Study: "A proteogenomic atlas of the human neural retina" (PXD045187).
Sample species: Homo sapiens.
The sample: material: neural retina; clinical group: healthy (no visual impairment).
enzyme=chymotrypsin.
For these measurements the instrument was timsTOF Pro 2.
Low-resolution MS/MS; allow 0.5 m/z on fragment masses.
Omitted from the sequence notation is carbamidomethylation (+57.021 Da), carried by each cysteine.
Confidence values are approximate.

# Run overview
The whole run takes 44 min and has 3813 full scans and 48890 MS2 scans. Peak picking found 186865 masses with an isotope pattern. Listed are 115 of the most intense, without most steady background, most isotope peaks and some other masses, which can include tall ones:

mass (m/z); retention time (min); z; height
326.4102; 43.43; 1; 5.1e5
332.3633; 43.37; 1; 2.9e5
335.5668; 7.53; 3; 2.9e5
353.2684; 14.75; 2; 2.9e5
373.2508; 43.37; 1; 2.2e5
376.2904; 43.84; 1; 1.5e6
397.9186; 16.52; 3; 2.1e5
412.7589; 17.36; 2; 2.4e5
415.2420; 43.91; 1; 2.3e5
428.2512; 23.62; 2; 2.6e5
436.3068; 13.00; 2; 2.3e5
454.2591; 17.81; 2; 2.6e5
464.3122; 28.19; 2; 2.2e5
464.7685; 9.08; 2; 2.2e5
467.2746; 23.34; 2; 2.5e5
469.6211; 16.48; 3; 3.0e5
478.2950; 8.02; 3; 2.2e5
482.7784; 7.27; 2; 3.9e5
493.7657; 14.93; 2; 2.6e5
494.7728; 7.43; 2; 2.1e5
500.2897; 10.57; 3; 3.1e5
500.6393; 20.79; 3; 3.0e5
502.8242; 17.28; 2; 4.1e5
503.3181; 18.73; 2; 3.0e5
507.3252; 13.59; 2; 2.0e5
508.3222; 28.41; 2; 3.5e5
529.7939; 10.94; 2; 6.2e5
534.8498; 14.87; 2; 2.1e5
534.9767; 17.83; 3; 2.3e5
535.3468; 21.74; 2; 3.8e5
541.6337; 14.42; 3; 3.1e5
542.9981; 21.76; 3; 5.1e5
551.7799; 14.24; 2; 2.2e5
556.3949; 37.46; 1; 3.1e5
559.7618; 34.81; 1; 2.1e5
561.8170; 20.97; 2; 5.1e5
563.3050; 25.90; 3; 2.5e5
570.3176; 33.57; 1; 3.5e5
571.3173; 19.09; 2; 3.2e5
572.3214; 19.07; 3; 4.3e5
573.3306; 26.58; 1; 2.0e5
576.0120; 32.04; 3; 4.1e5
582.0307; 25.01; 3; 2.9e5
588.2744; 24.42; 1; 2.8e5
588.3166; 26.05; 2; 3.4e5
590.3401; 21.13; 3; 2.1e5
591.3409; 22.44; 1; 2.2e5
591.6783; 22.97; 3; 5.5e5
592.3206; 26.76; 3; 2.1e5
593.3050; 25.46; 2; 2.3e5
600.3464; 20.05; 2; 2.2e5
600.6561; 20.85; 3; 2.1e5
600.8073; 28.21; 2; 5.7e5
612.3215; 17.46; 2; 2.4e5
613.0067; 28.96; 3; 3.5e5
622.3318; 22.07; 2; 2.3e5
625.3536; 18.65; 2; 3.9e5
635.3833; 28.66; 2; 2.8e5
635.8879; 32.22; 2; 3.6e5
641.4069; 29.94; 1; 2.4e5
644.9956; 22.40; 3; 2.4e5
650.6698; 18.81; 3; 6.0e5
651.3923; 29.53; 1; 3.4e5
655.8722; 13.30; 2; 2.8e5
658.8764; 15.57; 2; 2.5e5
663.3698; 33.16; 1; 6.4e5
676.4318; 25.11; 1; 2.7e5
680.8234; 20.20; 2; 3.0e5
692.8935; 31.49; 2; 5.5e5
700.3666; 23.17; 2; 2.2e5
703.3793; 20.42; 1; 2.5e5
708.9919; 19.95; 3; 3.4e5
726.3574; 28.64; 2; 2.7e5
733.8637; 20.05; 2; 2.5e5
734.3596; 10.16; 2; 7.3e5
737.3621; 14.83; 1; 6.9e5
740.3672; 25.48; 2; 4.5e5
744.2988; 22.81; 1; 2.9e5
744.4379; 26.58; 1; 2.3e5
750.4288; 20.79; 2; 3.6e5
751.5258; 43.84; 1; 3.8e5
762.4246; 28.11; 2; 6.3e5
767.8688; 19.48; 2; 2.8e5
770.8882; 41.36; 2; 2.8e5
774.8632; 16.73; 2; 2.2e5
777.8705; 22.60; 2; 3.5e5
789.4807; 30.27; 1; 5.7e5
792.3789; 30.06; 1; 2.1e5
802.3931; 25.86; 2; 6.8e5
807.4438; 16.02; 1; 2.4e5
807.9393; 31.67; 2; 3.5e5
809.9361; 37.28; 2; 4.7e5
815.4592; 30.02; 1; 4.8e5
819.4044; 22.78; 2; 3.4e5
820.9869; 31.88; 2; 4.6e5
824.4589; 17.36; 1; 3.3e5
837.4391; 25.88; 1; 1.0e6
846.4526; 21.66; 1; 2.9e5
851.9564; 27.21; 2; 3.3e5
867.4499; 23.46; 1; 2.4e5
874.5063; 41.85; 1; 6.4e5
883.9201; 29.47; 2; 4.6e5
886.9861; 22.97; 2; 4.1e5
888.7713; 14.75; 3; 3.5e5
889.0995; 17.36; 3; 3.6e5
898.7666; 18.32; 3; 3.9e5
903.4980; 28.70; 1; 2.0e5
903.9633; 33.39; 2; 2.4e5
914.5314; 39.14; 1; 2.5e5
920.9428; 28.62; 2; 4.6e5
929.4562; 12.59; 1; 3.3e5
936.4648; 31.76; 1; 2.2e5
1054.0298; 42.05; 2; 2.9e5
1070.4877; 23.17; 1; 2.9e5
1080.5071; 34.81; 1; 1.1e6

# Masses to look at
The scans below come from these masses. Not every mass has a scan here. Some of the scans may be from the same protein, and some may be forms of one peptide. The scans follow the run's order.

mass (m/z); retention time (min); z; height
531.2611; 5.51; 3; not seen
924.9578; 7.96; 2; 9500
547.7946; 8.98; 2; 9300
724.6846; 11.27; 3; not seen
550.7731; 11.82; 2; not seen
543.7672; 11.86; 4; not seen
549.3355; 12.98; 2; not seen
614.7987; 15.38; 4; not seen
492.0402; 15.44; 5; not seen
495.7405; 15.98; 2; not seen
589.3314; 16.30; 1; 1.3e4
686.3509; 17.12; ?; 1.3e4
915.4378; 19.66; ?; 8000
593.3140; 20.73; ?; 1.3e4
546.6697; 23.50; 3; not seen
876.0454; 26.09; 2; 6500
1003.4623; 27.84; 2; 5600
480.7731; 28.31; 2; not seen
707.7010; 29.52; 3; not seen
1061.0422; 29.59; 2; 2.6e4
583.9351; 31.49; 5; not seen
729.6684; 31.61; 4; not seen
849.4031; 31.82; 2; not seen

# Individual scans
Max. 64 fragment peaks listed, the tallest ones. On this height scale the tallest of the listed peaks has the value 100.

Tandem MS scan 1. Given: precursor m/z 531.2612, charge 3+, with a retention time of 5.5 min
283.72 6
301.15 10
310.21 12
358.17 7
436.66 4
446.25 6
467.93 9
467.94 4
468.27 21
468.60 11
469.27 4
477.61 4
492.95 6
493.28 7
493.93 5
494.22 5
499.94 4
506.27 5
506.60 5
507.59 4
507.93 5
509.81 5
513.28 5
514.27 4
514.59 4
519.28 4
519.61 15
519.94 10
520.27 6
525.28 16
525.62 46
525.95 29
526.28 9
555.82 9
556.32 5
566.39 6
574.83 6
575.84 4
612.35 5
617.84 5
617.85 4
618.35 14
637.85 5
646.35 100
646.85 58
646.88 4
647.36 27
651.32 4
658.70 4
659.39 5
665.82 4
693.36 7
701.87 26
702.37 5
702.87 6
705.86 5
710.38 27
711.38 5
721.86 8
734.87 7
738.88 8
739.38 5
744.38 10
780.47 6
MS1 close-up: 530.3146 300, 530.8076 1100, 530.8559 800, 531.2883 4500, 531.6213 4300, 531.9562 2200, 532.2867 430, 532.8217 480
Suggested sequence: DGQGSEHTVDKKKY (prob. 0.99)
Identified fragments:
- y11(2+), 646.35
- precursor-18(3+), 525.62
- y12(2+), 710.38
- y2, 310.21
- b3, 301.15
- b4, 358.17
- y4, 566.39
- y6, 780.47

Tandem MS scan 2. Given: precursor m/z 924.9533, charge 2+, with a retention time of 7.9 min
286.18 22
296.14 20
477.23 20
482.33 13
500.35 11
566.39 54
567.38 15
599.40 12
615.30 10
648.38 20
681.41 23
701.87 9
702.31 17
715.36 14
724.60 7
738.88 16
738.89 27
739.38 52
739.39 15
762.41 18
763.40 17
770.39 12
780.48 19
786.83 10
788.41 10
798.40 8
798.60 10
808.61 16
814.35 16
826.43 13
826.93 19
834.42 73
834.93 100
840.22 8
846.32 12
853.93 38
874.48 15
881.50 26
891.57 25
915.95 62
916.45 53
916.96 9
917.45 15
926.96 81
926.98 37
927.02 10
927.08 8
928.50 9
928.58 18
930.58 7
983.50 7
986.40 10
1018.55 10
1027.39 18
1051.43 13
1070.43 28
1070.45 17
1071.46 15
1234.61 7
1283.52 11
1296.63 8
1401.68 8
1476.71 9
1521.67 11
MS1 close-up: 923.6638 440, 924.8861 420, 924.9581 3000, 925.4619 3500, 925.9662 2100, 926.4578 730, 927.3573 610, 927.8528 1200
Against scan 1, the neutral mass is about 257.13 Da heavier. Shared peaks include scan 1's y4 and y6. Moved by the same mass: that scan's b4 to 615.30 (b7 here).
Suggested sequence: GSLDGQGSEHTVDKKKY (prob. 0.99)
Identified fragments:
- b16(2+), 834.42
- precursor-18(2+), 915.95
- y4, 566.39
- y13(2+), 738.89
- y7, 881.50
- y5, 681.41
- y6, 780.48
- y6-18, 762.41
- b8, 702.31
- b9-17, 814.35
- y4 iso1, 567.38
- b11-18, 1051.43
- b15(2+), 770.39
- b15-18, 1521.67
- b13, 1283.52
- y8, 1018.55
- b7, 615.30
- y13, 1476.71
- y12-18, 1401.68
- y10, 1234.61

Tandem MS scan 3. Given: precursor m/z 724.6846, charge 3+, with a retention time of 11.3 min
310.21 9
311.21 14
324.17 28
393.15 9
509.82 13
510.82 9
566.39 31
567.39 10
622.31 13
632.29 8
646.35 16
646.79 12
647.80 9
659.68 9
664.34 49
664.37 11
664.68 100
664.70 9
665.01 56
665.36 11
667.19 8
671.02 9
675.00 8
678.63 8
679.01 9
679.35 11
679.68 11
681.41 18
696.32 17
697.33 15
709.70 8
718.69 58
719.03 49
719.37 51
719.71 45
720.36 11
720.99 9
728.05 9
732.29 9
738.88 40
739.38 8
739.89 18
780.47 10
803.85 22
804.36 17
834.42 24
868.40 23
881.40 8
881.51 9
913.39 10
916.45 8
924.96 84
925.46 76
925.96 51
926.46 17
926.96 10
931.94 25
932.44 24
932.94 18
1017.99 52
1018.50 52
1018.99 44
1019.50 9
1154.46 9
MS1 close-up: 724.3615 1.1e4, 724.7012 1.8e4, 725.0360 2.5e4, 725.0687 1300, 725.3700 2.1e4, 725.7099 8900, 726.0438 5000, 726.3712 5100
Compared with scan 2, this peptide measures about 323.14 Da heavier. Shared peaks include that scan's y4, y5, y6, y7, y8 and y13(2+). Shifted by that mass, divided by the ion's charge: scan 2's b15(2+) to 931.94 (b17(2+) here).
Suggested sequence: HWGSLDGQGSEHTVDKKKY (prob. 0.99)
Identified fragments:
- b18(3+), 664.68
- y17(2+), 924.96
- precursor-18(3+), 718.69
- y8, 1018.50
- y18(2+), 1017.99
- y13(2+), 738.88
- y4, 566.39
- b2, 324.17
- b17(2+), 931.94
- b15(2+), 803.85
- y5, 681.41
- b6, 696.32
- y11(2+) or b12(2+), 646.35
- y8(2+), 509.82
- y18(3+) or b6-17, 679.35
- y6, 780.47
- y4 iso1, 567.39
- y2, 310.21
- y7, 881.51
- b11, 1154.46
- b8, 881.40

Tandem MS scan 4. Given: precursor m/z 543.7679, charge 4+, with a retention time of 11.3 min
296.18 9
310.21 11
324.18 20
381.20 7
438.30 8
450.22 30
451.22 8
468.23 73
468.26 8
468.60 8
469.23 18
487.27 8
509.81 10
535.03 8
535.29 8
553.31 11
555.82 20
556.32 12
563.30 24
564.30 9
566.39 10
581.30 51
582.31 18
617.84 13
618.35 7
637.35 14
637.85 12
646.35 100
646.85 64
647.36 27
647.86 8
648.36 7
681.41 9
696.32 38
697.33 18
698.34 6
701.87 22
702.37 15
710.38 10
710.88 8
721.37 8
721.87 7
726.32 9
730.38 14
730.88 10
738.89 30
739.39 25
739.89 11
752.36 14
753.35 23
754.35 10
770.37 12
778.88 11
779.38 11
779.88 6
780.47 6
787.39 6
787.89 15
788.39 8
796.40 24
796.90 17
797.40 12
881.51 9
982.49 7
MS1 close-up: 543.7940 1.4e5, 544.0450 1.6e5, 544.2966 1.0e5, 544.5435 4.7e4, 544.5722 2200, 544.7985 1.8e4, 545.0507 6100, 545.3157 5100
The same neutral mass as scan 3, at another charge and at about the same time. Recurring here: scan 3's b2, b6, y2, y4, y5, y7, y8(2+) and y13(2+).
Suggested sequence: HWGSLDGQGSEHTVDKKKY (prob. 0.99)
Identified fragments:
- y11(2+) or b12(2+), 646.35
- b4, 468.23
- b5, 581.30
- b6, 696.32
- y13(2+), 738.89
- b4-18, 450.22
- b5-18, 563.30
- y14(2+), 796.40
- b7, 753.35
- b2, 324.18
- b5 iso1, 582.31
- b6 iso1, 697.33
- b12-18(2+) or y11-18(2+), 637.35
- y10(2+), 617.84
- y2, 310.21
- a5, 553.31
- y8(2+), 509.81
- y4, 566.39
- b7 iso1, 754.35
- y12(2+), 710.38
- y5, 681.41
- a2, 296.18
- b5-18 iso1, 564.30
- y7, 881.51
- b4-18 iso1, 451.22
- y3, 438.30
- b3, 381.20
- y14-18(2+), 787.39

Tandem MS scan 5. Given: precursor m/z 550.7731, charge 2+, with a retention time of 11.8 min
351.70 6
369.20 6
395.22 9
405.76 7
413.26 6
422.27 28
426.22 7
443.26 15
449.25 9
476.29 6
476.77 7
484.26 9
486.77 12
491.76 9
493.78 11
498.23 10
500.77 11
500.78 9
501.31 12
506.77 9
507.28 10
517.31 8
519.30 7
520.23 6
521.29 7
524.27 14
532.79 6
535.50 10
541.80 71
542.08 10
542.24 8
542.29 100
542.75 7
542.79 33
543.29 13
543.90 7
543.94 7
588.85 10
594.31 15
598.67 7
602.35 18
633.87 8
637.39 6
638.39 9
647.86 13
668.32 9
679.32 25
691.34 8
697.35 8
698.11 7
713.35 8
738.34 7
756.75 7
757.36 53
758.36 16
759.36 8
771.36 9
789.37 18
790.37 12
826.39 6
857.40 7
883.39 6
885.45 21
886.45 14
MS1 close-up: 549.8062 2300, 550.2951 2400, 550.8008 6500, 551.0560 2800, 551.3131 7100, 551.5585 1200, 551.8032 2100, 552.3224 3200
Suggested sequence: NTKYGDFGKA (prob. 0.99)
Identified fragments:
- precursor-18(2+), 541.80
- y7, 757.36
- y4, 422.27
- b6, 679.32
- y8, 885.45
- y7 iso1, 758.36
- y6, 594.31
- y8(2+), 443.26
- y8 iso1, 886.45
- y9(2+), 493.78
- b4, 507.28
- y5-18, 519.30
- b7, 826.39
- b8, 883.39

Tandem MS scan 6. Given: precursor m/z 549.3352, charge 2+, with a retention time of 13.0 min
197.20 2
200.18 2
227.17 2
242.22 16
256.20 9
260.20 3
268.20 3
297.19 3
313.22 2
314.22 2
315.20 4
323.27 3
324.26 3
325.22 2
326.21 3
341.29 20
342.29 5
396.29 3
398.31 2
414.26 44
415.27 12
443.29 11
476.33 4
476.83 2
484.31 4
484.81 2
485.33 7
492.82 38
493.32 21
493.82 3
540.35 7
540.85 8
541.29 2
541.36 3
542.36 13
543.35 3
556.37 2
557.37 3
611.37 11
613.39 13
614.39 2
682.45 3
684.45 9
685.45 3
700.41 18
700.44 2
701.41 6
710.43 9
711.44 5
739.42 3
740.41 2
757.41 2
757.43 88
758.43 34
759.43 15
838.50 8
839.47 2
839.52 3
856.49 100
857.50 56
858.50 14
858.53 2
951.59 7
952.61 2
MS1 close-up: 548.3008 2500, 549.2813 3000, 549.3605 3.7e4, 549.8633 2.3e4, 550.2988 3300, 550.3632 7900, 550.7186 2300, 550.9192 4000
Suggested sequence: LKVGSAKPGLQ (prob. 0.99)
Identified fragments:
- y9, 856.49
- y8, 757.43
- y9 iso1, 857.50
- y4, 414.26
- y10(2+), 492.82
- y8 iso1, 758.43
- b3, 341.29
- y7, 700.41
- b2, 242.22
- y5, 542.36
- y6, 613.39
- y4 iso1, 415.27
- b7, 684.45
- b9, 838.50
- b5, 485.33
- precursor-18(2+), 540.35
- b10, 951.59
- b7 iso1, 685.45
- y4-18, 396.29
- y7-18, 682.45
- b3-18, 323.27
- y8-18, 739.42
- y5 iso1, 543.35
- y2, 260.20
- y6 iso1, 614.39
- a3, 313.22
- b6, 556.37
- b10 iso1, 952.61
- b4, 398.31

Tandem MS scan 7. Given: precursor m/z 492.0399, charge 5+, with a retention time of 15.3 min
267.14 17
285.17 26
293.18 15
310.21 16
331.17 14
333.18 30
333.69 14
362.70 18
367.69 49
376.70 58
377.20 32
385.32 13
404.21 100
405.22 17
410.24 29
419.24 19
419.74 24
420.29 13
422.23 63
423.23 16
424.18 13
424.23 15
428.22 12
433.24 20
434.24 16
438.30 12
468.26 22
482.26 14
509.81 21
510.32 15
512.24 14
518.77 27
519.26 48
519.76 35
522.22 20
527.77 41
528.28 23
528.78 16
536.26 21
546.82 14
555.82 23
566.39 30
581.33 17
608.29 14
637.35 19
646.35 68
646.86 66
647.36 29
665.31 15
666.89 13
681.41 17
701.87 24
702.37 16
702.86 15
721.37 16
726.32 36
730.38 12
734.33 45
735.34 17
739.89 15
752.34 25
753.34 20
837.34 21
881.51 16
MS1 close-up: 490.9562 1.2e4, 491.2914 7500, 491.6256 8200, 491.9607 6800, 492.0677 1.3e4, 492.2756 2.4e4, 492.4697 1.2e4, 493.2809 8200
Against scan 4, the neutral mass is about 284.12 Da heavier. Recurring here: that scan's y2, y3, y4, y5 and y7. Shifted by that mass: that scan's b2 to 608.29 (b4 here), b3 to 665.31 (b5 here), b4 to 752.34 (b6 here).
Suggested sequence: HFHWGSLDGQGSEHTVDKKKY (prob. 0.99)
Identified fragments:
- b3-18, 404.21
- y11(2+), 646.35
- b3, 422.23
- b6(2+), 376.70
- b9(2+), 519.26
- b6-18, 734.33
- b5(2+), 333.18
- y4, 566.39
- b2, 285.17
- b6, 752.34
- b7(2+), 433.24
- b3-18 iso1, 405.22
- b2-18, 267.14
- y5, 681.41
- b6-18 iso1, 735.34
- y7, 881.51
- y2, 310.21
- b3 iso1, 423.23
- b5, 665.31
- y2-17, 293.18
- b4, 608.29
- y3, 438.30

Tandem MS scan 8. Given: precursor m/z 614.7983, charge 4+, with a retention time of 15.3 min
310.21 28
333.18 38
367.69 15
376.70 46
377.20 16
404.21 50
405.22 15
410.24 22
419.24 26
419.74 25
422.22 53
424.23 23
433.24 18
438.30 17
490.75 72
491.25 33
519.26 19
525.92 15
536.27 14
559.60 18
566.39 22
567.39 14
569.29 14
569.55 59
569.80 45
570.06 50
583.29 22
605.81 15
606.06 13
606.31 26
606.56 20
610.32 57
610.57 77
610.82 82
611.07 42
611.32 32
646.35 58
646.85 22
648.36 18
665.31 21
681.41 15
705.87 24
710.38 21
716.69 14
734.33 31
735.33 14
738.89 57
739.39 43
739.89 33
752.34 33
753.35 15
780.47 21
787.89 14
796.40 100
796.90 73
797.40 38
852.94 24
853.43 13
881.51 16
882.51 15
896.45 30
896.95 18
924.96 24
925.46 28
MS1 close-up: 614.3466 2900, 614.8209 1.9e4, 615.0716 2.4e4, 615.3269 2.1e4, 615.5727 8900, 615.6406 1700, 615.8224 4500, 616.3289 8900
Same neutral mass as scan 7, at another charge and at about the same time. The peaks in common include that scan's b7(2+), b9(2+), y2, y3, y4, y5, y7 and y11(2+).
Suggested sequence: HFHWGSLDGQGSEHTVDKKKY (prob. 0.99)
Identified fragments:
- y14(2+), 796.40
- precursor-18(4+), 610.57
- b8(2+), 490.75
- y11(2+), 646.35
- y13(2+), 738.89
- b3, 422.22
- b6(2+), 376.70
- b5(2+), 333.18
- b6, 752.34
- y16(2+), 896.45
- y2, 310.21
- y17(2+), 924.96
- y15(2+), 852.94
- b10(2+), 583.29
- y4, 566.39
- b5, 665.31
- y12(2+), 710.38
- y6, 780.47
- b9(2+), 519.26
- b7(2+), 433.24
- y3, 438.30
- y7, 881.51
- b6 iso1, 753.35
- y5, 681.41

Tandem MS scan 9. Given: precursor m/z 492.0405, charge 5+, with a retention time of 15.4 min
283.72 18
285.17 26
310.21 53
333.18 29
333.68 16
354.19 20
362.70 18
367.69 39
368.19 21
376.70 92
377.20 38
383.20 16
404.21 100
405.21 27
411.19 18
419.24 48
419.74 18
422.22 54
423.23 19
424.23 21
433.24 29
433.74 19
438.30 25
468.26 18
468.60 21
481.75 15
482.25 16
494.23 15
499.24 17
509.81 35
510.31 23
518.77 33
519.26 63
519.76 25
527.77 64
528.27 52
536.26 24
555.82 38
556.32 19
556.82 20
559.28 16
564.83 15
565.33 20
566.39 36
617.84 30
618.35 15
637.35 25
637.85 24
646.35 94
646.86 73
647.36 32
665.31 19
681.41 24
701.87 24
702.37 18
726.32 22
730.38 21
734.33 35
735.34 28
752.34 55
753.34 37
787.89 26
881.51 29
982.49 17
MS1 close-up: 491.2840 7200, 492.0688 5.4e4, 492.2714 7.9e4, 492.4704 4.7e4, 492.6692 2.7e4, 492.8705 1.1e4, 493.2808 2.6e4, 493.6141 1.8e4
The same neutral mass as scan 8, in a different charge state and at about the same time. Shared peaks include scan 8's b7(2+), b9(2+), y2, y3, y4, y5, y7 and y11(2+).
Suggested sequence: HFHWGSLDGQGSEHTVDKKKY (prob. 0.99)
Identified fragments:
- b3-18, 404.21
- y11(2+), 646.35
- b6(2+), 376.70
- b9(2+), 519.26
- b6, 752.34
- b3, 422.22
- y2, 310.21
- y4, 566.39
- b6-18, 734.33
- y8(2+), 509.81
- y10(2+), 617.84
- b5(2+), 333.18
- b7(2+), 433.24
- y7, 881.51
- b3-18 iso1, 405.21
- b2, 285.17
- a5 or y11-18(2+), 637.35
- y3, 438.30
- y5, 681.41
- b3 iso1, 423.23
- b5, 665.31
- y4(2+), 283.72

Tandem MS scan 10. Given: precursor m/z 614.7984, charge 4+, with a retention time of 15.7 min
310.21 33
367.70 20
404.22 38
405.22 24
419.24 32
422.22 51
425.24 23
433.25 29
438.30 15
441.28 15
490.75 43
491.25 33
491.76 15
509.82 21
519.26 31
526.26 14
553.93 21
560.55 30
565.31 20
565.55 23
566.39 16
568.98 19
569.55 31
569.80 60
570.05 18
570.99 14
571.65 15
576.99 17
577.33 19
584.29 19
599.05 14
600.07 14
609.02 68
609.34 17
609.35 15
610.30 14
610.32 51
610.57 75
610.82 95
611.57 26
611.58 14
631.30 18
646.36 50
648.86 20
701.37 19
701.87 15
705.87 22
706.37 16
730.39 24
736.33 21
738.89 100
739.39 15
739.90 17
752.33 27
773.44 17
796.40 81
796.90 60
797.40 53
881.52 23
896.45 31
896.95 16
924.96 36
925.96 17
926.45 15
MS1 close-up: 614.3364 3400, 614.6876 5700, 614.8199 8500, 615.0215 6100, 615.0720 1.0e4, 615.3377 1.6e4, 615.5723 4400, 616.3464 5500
The same precursor as scan 8 and at about the same time. Shared peaks include scan 8's y2, y3, y7, y11(2+), y13(2+), y14(2+), y16(2+) and y17(2+).
Suggested sequence: HFHWGSLDGQGSEHTVDKKKY (prob. 0.99)
Identified fragments:
- y13(2+), 738.89
- y14(2+), 796.40
- precursor-18(4+), 610.57
- b3, 422.22
- y11(2+), 646.36
- b8(2+), 490.75
- y17(2+), 924.96
- y2, 310.21
- b9(2+), 519.26
- y16(2+), 896.45
- b7(2+), 433.25
- b6, 752.33
- y7, 881.52
- y3, 438.30

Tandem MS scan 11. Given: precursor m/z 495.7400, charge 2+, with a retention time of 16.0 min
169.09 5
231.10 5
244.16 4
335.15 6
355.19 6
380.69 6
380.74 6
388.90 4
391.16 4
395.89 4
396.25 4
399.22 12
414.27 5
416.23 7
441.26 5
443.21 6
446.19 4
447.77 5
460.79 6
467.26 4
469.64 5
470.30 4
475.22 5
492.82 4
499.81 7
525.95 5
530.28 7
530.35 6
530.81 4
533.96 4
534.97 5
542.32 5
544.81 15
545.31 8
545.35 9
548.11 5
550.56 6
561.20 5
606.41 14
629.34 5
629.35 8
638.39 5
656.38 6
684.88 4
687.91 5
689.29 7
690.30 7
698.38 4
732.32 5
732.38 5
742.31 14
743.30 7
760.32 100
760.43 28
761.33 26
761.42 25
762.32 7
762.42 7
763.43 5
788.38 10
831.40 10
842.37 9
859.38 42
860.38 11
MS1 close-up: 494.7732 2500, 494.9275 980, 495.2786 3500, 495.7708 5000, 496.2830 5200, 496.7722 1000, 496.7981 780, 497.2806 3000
Suggested sequence: DDSQDKAVL (prob. 0.90)
Identified fragments:
- b8, 859.38
- y7, 760.43
- b7-18, 742.31
- b8 iso1, 860.38
- a8, 831.40
- y5, 545.35
- b8-17, 842.37
- b6, 689.29
- y6-17, 656.38
- a7, 732.32
- b5, 561.20
- b4, 446.19

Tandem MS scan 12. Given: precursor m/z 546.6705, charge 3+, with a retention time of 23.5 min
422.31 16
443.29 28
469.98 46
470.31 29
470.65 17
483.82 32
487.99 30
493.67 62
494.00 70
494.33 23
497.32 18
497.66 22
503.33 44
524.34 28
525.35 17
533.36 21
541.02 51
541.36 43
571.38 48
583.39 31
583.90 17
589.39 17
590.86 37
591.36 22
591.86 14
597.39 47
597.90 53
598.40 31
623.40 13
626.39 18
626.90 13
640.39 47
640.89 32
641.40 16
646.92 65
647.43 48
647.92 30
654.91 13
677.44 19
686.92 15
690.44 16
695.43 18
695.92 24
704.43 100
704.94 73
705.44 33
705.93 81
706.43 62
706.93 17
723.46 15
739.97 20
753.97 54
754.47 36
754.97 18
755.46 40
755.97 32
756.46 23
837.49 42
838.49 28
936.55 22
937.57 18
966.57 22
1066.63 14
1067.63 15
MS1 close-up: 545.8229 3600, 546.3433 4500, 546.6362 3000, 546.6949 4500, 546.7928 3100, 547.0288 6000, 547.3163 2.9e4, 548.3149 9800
Suggested sequence: KVGSAKPGLQKVVDVL (prob. 0.99)
Identified fragments:
- b14(2+), 704.43
- y14(2+), 705.93
- b13(2+), 646.92
- b15(2+), 753.97
- precursor-18(3+), 541.02
- b6, 571.38
- b12(2+), 597.39
- y15(2+), 755.46
- b10(2+), 483.82
- b5, 443.29
- b10, 966.57
- y13(2+), 677.44
- y10, 1067.63

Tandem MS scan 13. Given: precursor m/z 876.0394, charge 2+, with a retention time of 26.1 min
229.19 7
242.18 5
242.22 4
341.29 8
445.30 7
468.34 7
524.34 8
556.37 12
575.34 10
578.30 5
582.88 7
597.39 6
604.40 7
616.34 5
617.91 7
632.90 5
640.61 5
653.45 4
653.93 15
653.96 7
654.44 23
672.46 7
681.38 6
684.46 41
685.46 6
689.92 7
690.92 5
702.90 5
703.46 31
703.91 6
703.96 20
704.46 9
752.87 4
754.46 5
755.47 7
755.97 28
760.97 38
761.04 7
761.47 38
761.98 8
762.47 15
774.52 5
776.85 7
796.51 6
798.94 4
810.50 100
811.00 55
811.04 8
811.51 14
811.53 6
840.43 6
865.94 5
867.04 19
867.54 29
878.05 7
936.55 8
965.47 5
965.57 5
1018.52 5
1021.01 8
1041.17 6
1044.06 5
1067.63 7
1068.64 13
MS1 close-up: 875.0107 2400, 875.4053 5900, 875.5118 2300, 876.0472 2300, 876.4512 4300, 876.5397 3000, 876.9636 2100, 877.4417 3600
Against scan 12, this peptide measures about 113.07 Da heavier. Recurring here: scan 12's y10. Moved by the same mass, divided by the ion's charge: scan 12's b5 to 556.37 (b6 here), b6 to 684.46 (b7 here), b12(2+) to 653.93 (b13(2+) here), b13(2+) to 703.46 (b14(2+) here), b14(2+) to 760.97 (b15(2+) here).
Suggested sequence: LKVGSAKPGLQKVVDVL (prob. 0.99)
Identified fragments:
- b7, 684.46
- b15(2+), 760.97
- b14(2+), 703.46
- y6-18, 654.44
- precursor-18(2+), 867.04
- b13(2+), 653.93
- b6, 556.37
- b3, 341.29
- y10, 1067.63
- y6, 672.46
- y4, 445.30
- b5-17, 468.34
- b7 iso1, 685.46
- b2, 242.18

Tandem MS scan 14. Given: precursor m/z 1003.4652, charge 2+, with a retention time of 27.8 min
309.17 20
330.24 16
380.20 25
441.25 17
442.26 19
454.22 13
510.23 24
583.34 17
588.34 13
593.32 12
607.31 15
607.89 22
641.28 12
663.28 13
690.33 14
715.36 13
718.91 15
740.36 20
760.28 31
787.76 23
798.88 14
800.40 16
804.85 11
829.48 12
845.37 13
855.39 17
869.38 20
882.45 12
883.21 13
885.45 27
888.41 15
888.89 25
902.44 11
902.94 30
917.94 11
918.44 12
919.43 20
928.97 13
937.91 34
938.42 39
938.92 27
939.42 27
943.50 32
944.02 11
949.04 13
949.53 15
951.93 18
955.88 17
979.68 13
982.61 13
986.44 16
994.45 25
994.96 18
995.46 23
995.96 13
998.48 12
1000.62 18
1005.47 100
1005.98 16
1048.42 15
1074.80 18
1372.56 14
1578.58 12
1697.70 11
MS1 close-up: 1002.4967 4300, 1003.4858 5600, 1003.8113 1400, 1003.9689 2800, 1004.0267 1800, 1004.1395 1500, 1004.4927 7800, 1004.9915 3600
Suggested sequence: NGHAFNVEFDDSQDKAVL (prob. 0.99)
Identified fragments:
- b17(2+), 937.91
- y7, 760.28
- b4, 380.20
- precursor-18(2+), 994.45
- b5-17, 510.23
- b3, 309.17
- b8, 869.38
- b7, 740.36
- b16(2+), 888.41
- b6, 641.28
- b9-18, 998.48
- y16(2+), 917.94
- y15, 1697.70

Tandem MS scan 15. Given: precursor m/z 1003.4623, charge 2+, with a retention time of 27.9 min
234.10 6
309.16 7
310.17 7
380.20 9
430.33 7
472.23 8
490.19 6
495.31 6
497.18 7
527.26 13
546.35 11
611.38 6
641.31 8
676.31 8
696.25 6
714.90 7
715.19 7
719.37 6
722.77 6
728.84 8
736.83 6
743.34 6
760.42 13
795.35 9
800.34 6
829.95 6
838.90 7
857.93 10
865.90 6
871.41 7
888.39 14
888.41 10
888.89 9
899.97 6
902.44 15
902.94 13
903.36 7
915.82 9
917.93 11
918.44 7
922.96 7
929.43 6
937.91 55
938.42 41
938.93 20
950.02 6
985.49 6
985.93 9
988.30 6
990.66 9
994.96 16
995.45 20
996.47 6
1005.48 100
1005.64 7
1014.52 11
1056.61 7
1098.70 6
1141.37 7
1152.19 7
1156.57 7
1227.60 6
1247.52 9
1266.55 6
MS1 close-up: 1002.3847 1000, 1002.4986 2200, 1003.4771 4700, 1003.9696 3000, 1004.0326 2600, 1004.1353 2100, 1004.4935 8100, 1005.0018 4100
Same precursor as scan 14 and at about the same time. Recurring here: scan 14's b3, b4, b6, b16(2+), b17(2+), y7 and y16(2+).
Suggested sequence: NGHAFNVEFDDSQDKAVL (prob. 0.99)
Identified fragments:
- b17(2+), 937.91
- precursor-17(2+), 995.45
- b16(2+), 888.39
- y7, 760.42
- b5, 527.26
- y16(2+), 917.93
- b4, 380.20
- y9, 990.66
- b6, 641.31
- y4, 430.33
- b3, 309.16
- y11, 1266.55
- y7-17, 743.34

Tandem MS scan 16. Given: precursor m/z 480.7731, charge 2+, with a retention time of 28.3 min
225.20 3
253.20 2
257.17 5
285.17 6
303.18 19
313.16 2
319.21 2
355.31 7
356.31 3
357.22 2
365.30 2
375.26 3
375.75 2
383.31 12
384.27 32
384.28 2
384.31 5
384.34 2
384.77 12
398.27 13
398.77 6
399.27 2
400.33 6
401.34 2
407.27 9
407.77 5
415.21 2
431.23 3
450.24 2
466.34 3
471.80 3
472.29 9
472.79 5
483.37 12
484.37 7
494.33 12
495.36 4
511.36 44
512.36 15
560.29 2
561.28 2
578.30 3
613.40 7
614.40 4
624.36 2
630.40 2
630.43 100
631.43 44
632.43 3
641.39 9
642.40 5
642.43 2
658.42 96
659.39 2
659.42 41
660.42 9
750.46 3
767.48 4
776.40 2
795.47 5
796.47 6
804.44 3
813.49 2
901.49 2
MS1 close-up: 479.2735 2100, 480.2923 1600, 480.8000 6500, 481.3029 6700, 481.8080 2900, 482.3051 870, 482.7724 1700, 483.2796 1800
Suggested sequence: RLIQFHF (prob. 0.99)
Identified fragments:
- b5, 658.42
- b4, 511.36
- y2, 303.18
- b4 iso1, 512.36
- b6(2+), 398.27
- b4-17, 494.33
- a4, 483.37
- b3, 383.31
- b5-17, 641.39
- a3, 355.31
- y2-18, 285.17
- b6, 795.47
- b5-17 iso1, 642.40
- b4-17 iso1, 495.36
- a6, 767.48
- y6, 804.44
- precursor-18(2+), 471.80
- y4, 578.30
- b2-17, 253.20
- b3-18, 365.30
- y4-18, 560.29
- y3, 450.24
- b5 iso1, 659.39

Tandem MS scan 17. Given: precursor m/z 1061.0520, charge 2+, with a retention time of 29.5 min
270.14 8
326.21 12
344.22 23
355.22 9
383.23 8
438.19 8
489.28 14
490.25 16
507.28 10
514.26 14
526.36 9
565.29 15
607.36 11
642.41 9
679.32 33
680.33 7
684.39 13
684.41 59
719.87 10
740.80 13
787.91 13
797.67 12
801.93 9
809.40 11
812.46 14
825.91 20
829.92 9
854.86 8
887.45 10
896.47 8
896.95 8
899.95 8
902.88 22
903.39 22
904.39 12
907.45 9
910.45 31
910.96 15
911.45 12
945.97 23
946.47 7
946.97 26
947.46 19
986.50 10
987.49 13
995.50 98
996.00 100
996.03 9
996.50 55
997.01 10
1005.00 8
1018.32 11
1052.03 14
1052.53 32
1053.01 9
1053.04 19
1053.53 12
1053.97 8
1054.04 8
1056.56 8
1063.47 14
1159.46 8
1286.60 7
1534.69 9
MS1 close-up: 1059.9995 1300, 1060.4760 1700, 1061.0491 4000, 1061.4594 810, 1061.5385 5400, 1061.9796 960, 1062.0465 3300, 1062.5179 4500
Suggested sequence: NTKYGDFGKAVQQPDGLAVL (prob. 0.99)
Identified fragments:
- b19(2+), 996.00
- y7, 684.41
- b6, 679.32
- precursor-18(2+), 1052.53
- b17(2+), 910.45
- b3, 344.22
- b18(2+), 945.97
- b4-17, 490.25
- y8, 812.46
- b4-18, 489.28
- b3-18, 326.21
- b7-17, 809.40
- b4, 507.28
- b14, 1534.69
- b6 iso1, 680.33

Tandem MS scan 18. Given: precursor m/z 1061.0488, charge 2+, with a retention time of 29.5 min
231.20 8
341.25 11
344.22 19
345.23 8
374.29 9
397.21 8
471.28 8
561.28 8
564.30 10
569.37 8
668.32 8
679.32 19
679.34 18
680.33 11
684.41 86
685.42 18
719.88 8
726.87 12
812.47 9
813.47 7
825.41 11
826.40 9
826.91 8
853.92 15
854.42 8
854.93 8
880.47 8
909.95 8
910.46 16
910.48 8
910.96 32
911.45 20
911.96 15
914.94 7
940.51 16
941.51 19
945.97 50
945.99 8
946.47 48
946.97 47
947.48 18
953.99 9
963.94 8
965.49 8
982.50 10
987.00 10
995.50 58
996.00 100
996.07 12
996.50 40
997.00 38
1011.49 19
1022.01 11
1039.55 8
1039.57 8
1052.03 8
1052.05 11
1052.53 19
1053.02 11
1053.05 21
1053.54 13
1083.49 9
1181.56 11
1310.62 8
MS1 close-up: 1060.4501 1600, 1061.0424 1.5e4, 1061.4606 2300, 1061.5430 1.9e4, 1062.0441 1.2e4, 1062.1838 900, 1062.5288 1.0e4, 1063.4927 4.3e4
Same precursor as scan 17 and at about the same time. Recurring here: that scan's b3, b6, b17(2+), b18(2+), b19(2+), y7 and y8.
Suggested sequence: NTKYGDFGKAVQQPDGLAVL (prob. 0.99)
Identified fragments:
- b19(2+), 996.00
- y7, 684.41
- b18(2+), 945.97
- b6, 679.32
- b9, 1011.49
- b3, 344.22
- y7 iso1, 685.42
- b17(2+), 910.46
- y9, 940.51
- b16(2+), 853.92
- precursor-18(2+), 1052.05
- b15(2+), 825.41
- b11, 1181.56
- b5, 564.30
- b7, 826.40
- y8, 812.47
- y18(2+), 953.99
- y2, 231.20
- y4-18, 397.21
- y17-18(2+), 880.47
- y10, 1039.57
- y6-18, 569.37

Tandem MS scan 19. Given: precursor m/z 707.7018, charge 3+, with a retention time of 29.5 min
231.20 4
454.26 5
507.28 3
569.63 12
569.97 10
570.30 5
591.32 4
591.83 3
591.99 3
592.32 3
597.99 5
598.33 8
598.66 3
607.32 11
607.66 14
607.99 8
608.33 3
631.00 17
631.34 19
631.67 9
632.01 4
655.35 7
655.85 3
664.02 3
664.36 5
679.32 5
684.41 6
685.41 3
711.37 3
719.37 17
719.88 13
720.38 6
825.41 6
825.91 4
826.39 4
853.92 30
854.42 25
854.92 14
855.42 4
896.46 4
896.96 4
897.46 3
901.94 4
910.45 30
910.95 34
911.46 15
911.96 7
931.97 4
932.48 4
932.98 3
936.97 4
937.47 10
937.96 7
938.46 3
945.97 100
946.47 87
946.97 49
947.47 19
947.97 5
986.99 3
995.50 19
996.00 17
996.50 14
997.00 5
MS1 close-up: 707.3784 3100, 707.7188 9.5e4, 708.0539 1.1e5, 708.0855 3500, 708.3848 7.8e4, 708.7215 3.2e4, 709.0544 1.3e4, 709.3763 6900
Same neutral mass as scan 18, at another charge and at about the same time. The peaks in common include that scan's b6, b15(2+), b16(2+), b17(2+), b18(2+), y2 and y7.
Suggested sequence: NTKYGDFGKAVQQPDGLAVL (prob. 0.99)
Identified fragments:
- b18(2+), 945.97
- b17(2+), 910.45
- b16(2+), 853.92
- b18(3+), 631.34
- b13(2+), 719.37
- b17(3+), 607.66
- b16(3+), 569.63
- b18-17(2+) or b18-18(2+), 937.47
- b12(2+), 655.35
- b15(2+), 825.41
- y7, 684.41
- y5-18, 454.26
- b6, 679.32
- b11(2+), 591.32
- y2, 231.20
- y7 iso1, 685.41
- b4, 507.28

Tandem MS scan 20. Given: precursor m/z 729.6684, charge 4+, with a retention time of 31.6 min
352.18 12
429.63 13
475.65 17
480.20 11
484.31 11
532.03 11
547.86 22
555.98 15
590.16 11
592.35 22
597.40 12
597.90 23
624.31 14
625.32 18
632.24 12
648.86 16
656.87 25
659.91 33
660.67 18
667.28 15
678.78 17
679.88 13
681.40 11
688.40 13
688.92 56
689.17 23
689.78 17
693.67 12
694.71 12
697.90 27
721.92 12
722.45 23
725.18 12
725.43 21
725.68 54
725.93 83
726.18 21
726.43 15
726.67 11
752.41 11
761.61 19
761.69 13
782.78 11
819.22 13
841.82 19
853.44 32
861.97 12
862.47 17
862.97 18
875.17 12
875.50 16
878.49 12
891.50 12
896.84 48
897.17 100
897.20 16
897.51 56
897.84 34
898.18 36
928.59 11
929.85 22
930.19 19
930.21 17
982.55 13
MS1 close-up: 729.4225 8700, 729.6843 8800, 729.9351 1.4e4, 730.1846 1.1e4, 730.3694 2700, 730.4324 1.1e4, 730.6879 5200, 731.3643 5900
Suggested sequence: KVGSAKPGLQKVVDVLDSIKTKGKSADF (prob. 0.90)
Identified fragments:
- y26(3+), 897.17
- y8, 853.44
- b11(2+) or y10(2+), 547.86
- y6, 624.31
- y3, 352.18
- b12(2+), 597.40
- y16(2+), 861.97
- y7, 752.41

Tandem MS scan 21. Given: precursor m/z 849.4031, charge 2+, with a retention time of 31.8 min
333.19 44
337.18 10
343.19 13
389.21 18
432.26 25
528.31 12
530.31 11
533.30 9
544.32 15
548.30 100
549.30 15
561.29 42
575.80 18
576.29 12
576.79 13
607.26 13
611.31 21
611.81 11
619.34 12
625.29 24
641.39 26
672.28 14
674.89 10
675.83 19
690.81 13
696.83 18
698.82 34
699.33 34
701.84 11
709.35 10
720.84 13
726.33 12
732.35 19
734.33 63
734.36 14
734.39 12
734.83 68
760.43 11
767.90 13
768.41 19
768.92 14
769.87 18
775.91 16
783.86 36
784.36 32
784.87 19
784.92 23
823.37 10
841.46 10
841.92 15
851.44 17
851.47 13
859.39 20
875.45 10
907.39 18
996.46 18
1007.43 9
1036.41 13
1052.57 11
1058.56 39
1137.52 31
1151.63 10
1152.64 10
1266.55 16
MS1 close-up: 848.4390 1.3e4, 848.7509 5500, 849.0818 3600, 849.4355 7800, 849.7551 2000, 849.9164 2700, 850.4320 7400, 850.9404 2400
Against scan 15, the neutral mass is about 308.12 Da lighter. Shared peaks include that scan's y7 and y11. Shifted by that mass, divided by the ion's charge: scan 15's b6 to 333.19 (b3 here), b16(2+) to 734.33 (b13(2+) here), b17(2+) to 783.86 (b14(2+) here).
Suggested sequence: AFNVEFDDSQDKAVL (prob. 0.99)
Identified fragments:
- b13(2+), 734.33
- b3, 333.19
- b5, 561.29
- b14(2+), 783.86
- b12(2+), 698.82
- y10, 1137.52
- b4, 432.26
- y11, 1266.55
- b5-17, 544.32
- y5-17, 528.31
- y7, 760.43
- b7, 823.37
- y8, 875.45
- b9-18, 1007.43
- a5, 533.30

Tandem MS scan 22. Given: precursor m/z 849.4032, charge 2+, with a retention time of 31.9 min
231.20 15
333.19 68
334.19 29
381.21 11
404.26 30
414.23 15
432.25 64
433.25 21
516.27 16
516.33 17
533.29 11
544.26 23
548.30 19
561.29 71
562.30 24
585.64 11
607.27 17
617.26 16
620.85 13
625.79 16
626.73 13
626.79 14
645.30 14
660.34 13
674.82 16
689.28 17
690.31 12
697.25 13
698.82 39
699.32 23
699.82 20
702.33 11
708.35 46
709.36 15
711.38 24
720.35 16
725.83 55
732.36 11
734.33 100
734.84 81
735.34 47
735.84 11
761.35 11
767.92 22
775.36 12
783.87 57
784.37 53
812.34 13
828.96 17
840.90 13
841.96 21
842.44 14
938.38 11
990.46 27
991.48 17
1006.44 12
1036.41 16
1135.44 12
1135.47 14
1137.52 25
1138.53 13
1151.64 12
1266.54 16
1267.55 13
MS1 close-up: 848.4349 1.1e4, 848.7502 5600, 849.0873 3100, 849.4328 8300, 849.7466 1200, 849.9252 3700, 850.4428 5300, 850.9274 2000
The same precursor as scan 21 and at about the same time. The peaks in common include that scan's b3, b4, b5, b12(2+), b13(2+), b14(2+), y10 and y11.
Suggested sequence: AFNVEFDDSQDKAVL (prob. 0.99)
Identified fragments:
- b13(2+), 734.33
- b5, 561.29
- b3, 333.19
- b4, 432.25
- b14(2+), 783.87
- b6, 708.35
- b12(2+), 698.82
- a4, 404.26
- y9, 990.46
- y10, 1137.52
- b5 iso1, 562.30
- b5-17, 544.26
- b4 iso1, 433.25
- y9 iso1, 991.48
- y11, 1266.54
- b6 iso1, 709.36
- b4-18, 414.23
- y2, 231.20
- b10-18, 1135.47
- y11 iso1, 1267.55
- y10 iso1, 1138.53
- a5, 533.29
- b8, 938.38

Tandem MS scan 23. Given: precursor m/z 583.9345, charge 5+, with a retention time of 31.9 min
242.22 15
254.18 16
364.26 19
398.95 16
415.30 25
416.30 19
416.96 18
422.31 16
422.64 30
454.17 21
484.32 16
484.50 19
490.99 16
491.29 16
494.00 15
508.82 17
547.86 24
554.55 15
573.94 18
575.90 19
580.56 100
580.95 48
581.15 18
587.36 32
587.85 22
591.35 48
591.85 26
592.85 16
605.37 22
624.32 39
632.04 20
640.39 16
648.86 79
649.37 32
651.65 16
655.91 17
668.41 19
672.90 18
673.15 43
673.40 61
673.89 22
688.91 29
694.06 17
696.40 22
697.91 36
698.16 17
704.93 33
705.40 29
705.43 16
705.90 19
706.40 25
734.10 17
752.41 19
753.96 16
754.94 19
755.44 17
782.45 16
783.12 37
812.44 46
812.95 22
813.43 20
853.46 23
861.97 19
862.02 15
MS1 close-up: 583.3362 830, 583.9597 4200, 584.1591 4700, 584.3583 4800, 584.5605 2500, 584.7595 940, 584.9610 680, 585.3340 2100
The same neutral mass as scan 20, at another charge and at about the same time. Shared peaks include scan 20's y6, y7, y8 and y16(2+).
Suggested sequence: KVGSAKPGLQKVVDVLDSIKTKGKSADF (prob. 0.99)
Identified fragments:
- precursor-18(5+), 580.56
- y12(2+), 648.86
- y11(2+), 591.35
- y15(2+), 812.44
- y6, 624.32
- b11(2+) or y10(2+), 547.86
- y8, 853.46
- b7, 668.41
- y14(2+), 754.94
- y16(2+), 861.97
- y7, 752.41
- b15(2+), 753.96

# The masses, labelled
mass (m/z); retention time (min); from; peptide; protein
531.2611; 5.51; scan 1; DGQGSEHTVDKKKY; CA2
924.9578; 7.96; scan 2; GSLDGQGSEHTVDKKKY; CA2
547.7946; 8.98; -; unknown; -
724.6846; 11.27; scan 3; HWGSLDGQGSEHTVDKKKY; CA2
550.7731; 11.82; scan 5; NTKYGDFGKA; CA2
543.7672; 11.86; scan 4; HWGSLDGQGSEHTVDKKKY; CA2
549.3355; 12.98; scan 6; LKVGSAKPGLQ; CA2
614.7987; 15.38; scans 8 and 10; HFHWGSLDGQGSEHTVDKKKY; CA2
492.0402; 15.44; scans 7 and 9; HFHWGSLDGQGSEHTVDKKKY; CA2
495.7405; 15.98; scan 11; DDSQDKAVL; CA2
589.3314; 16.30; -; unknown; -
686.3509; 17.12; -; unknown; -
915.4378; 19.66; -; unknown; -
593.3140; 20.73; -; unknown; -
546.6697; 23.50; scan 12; KVGSAKPGLQKVVDVL; CA2
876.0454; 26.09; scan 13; LKVGSAKPGLQKVVDVL; CA2
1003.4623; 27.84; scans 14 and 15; NGHAFNVEFDDSQDKAVL; CA2
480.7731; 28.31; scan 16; RLIQFHF; CA2
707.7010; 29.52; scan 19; NTKYGDFGKAVQQPDGLAVL; CA2
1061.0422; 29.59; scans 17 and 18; NTKYGDFGKAVQQPDGLAVL; CA2
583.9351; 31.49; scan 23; KVGSAKPGLQKVVDVLDSIKTKGKSADF; CA2
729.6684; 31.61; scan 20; KVGSAKPGLQKVVDVLDSIKTKGKSADF; CA2
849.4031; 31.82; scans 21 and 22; AFNVEFDDSQDKAVL; CA2

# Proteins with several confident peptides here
- Scans 1, 2, 3, 4, 5, 6, 7, 8, 9, 10, 11, 12, 13, 14, 15, 16, 17, 18, 19, 20, 21, 22 and 23: 14 peptides of Carbonic anhydrase 2 (CA2, P00918). These scans cover residues 62-79, 89-114, 124-143 and 147-175 of its 260 residues.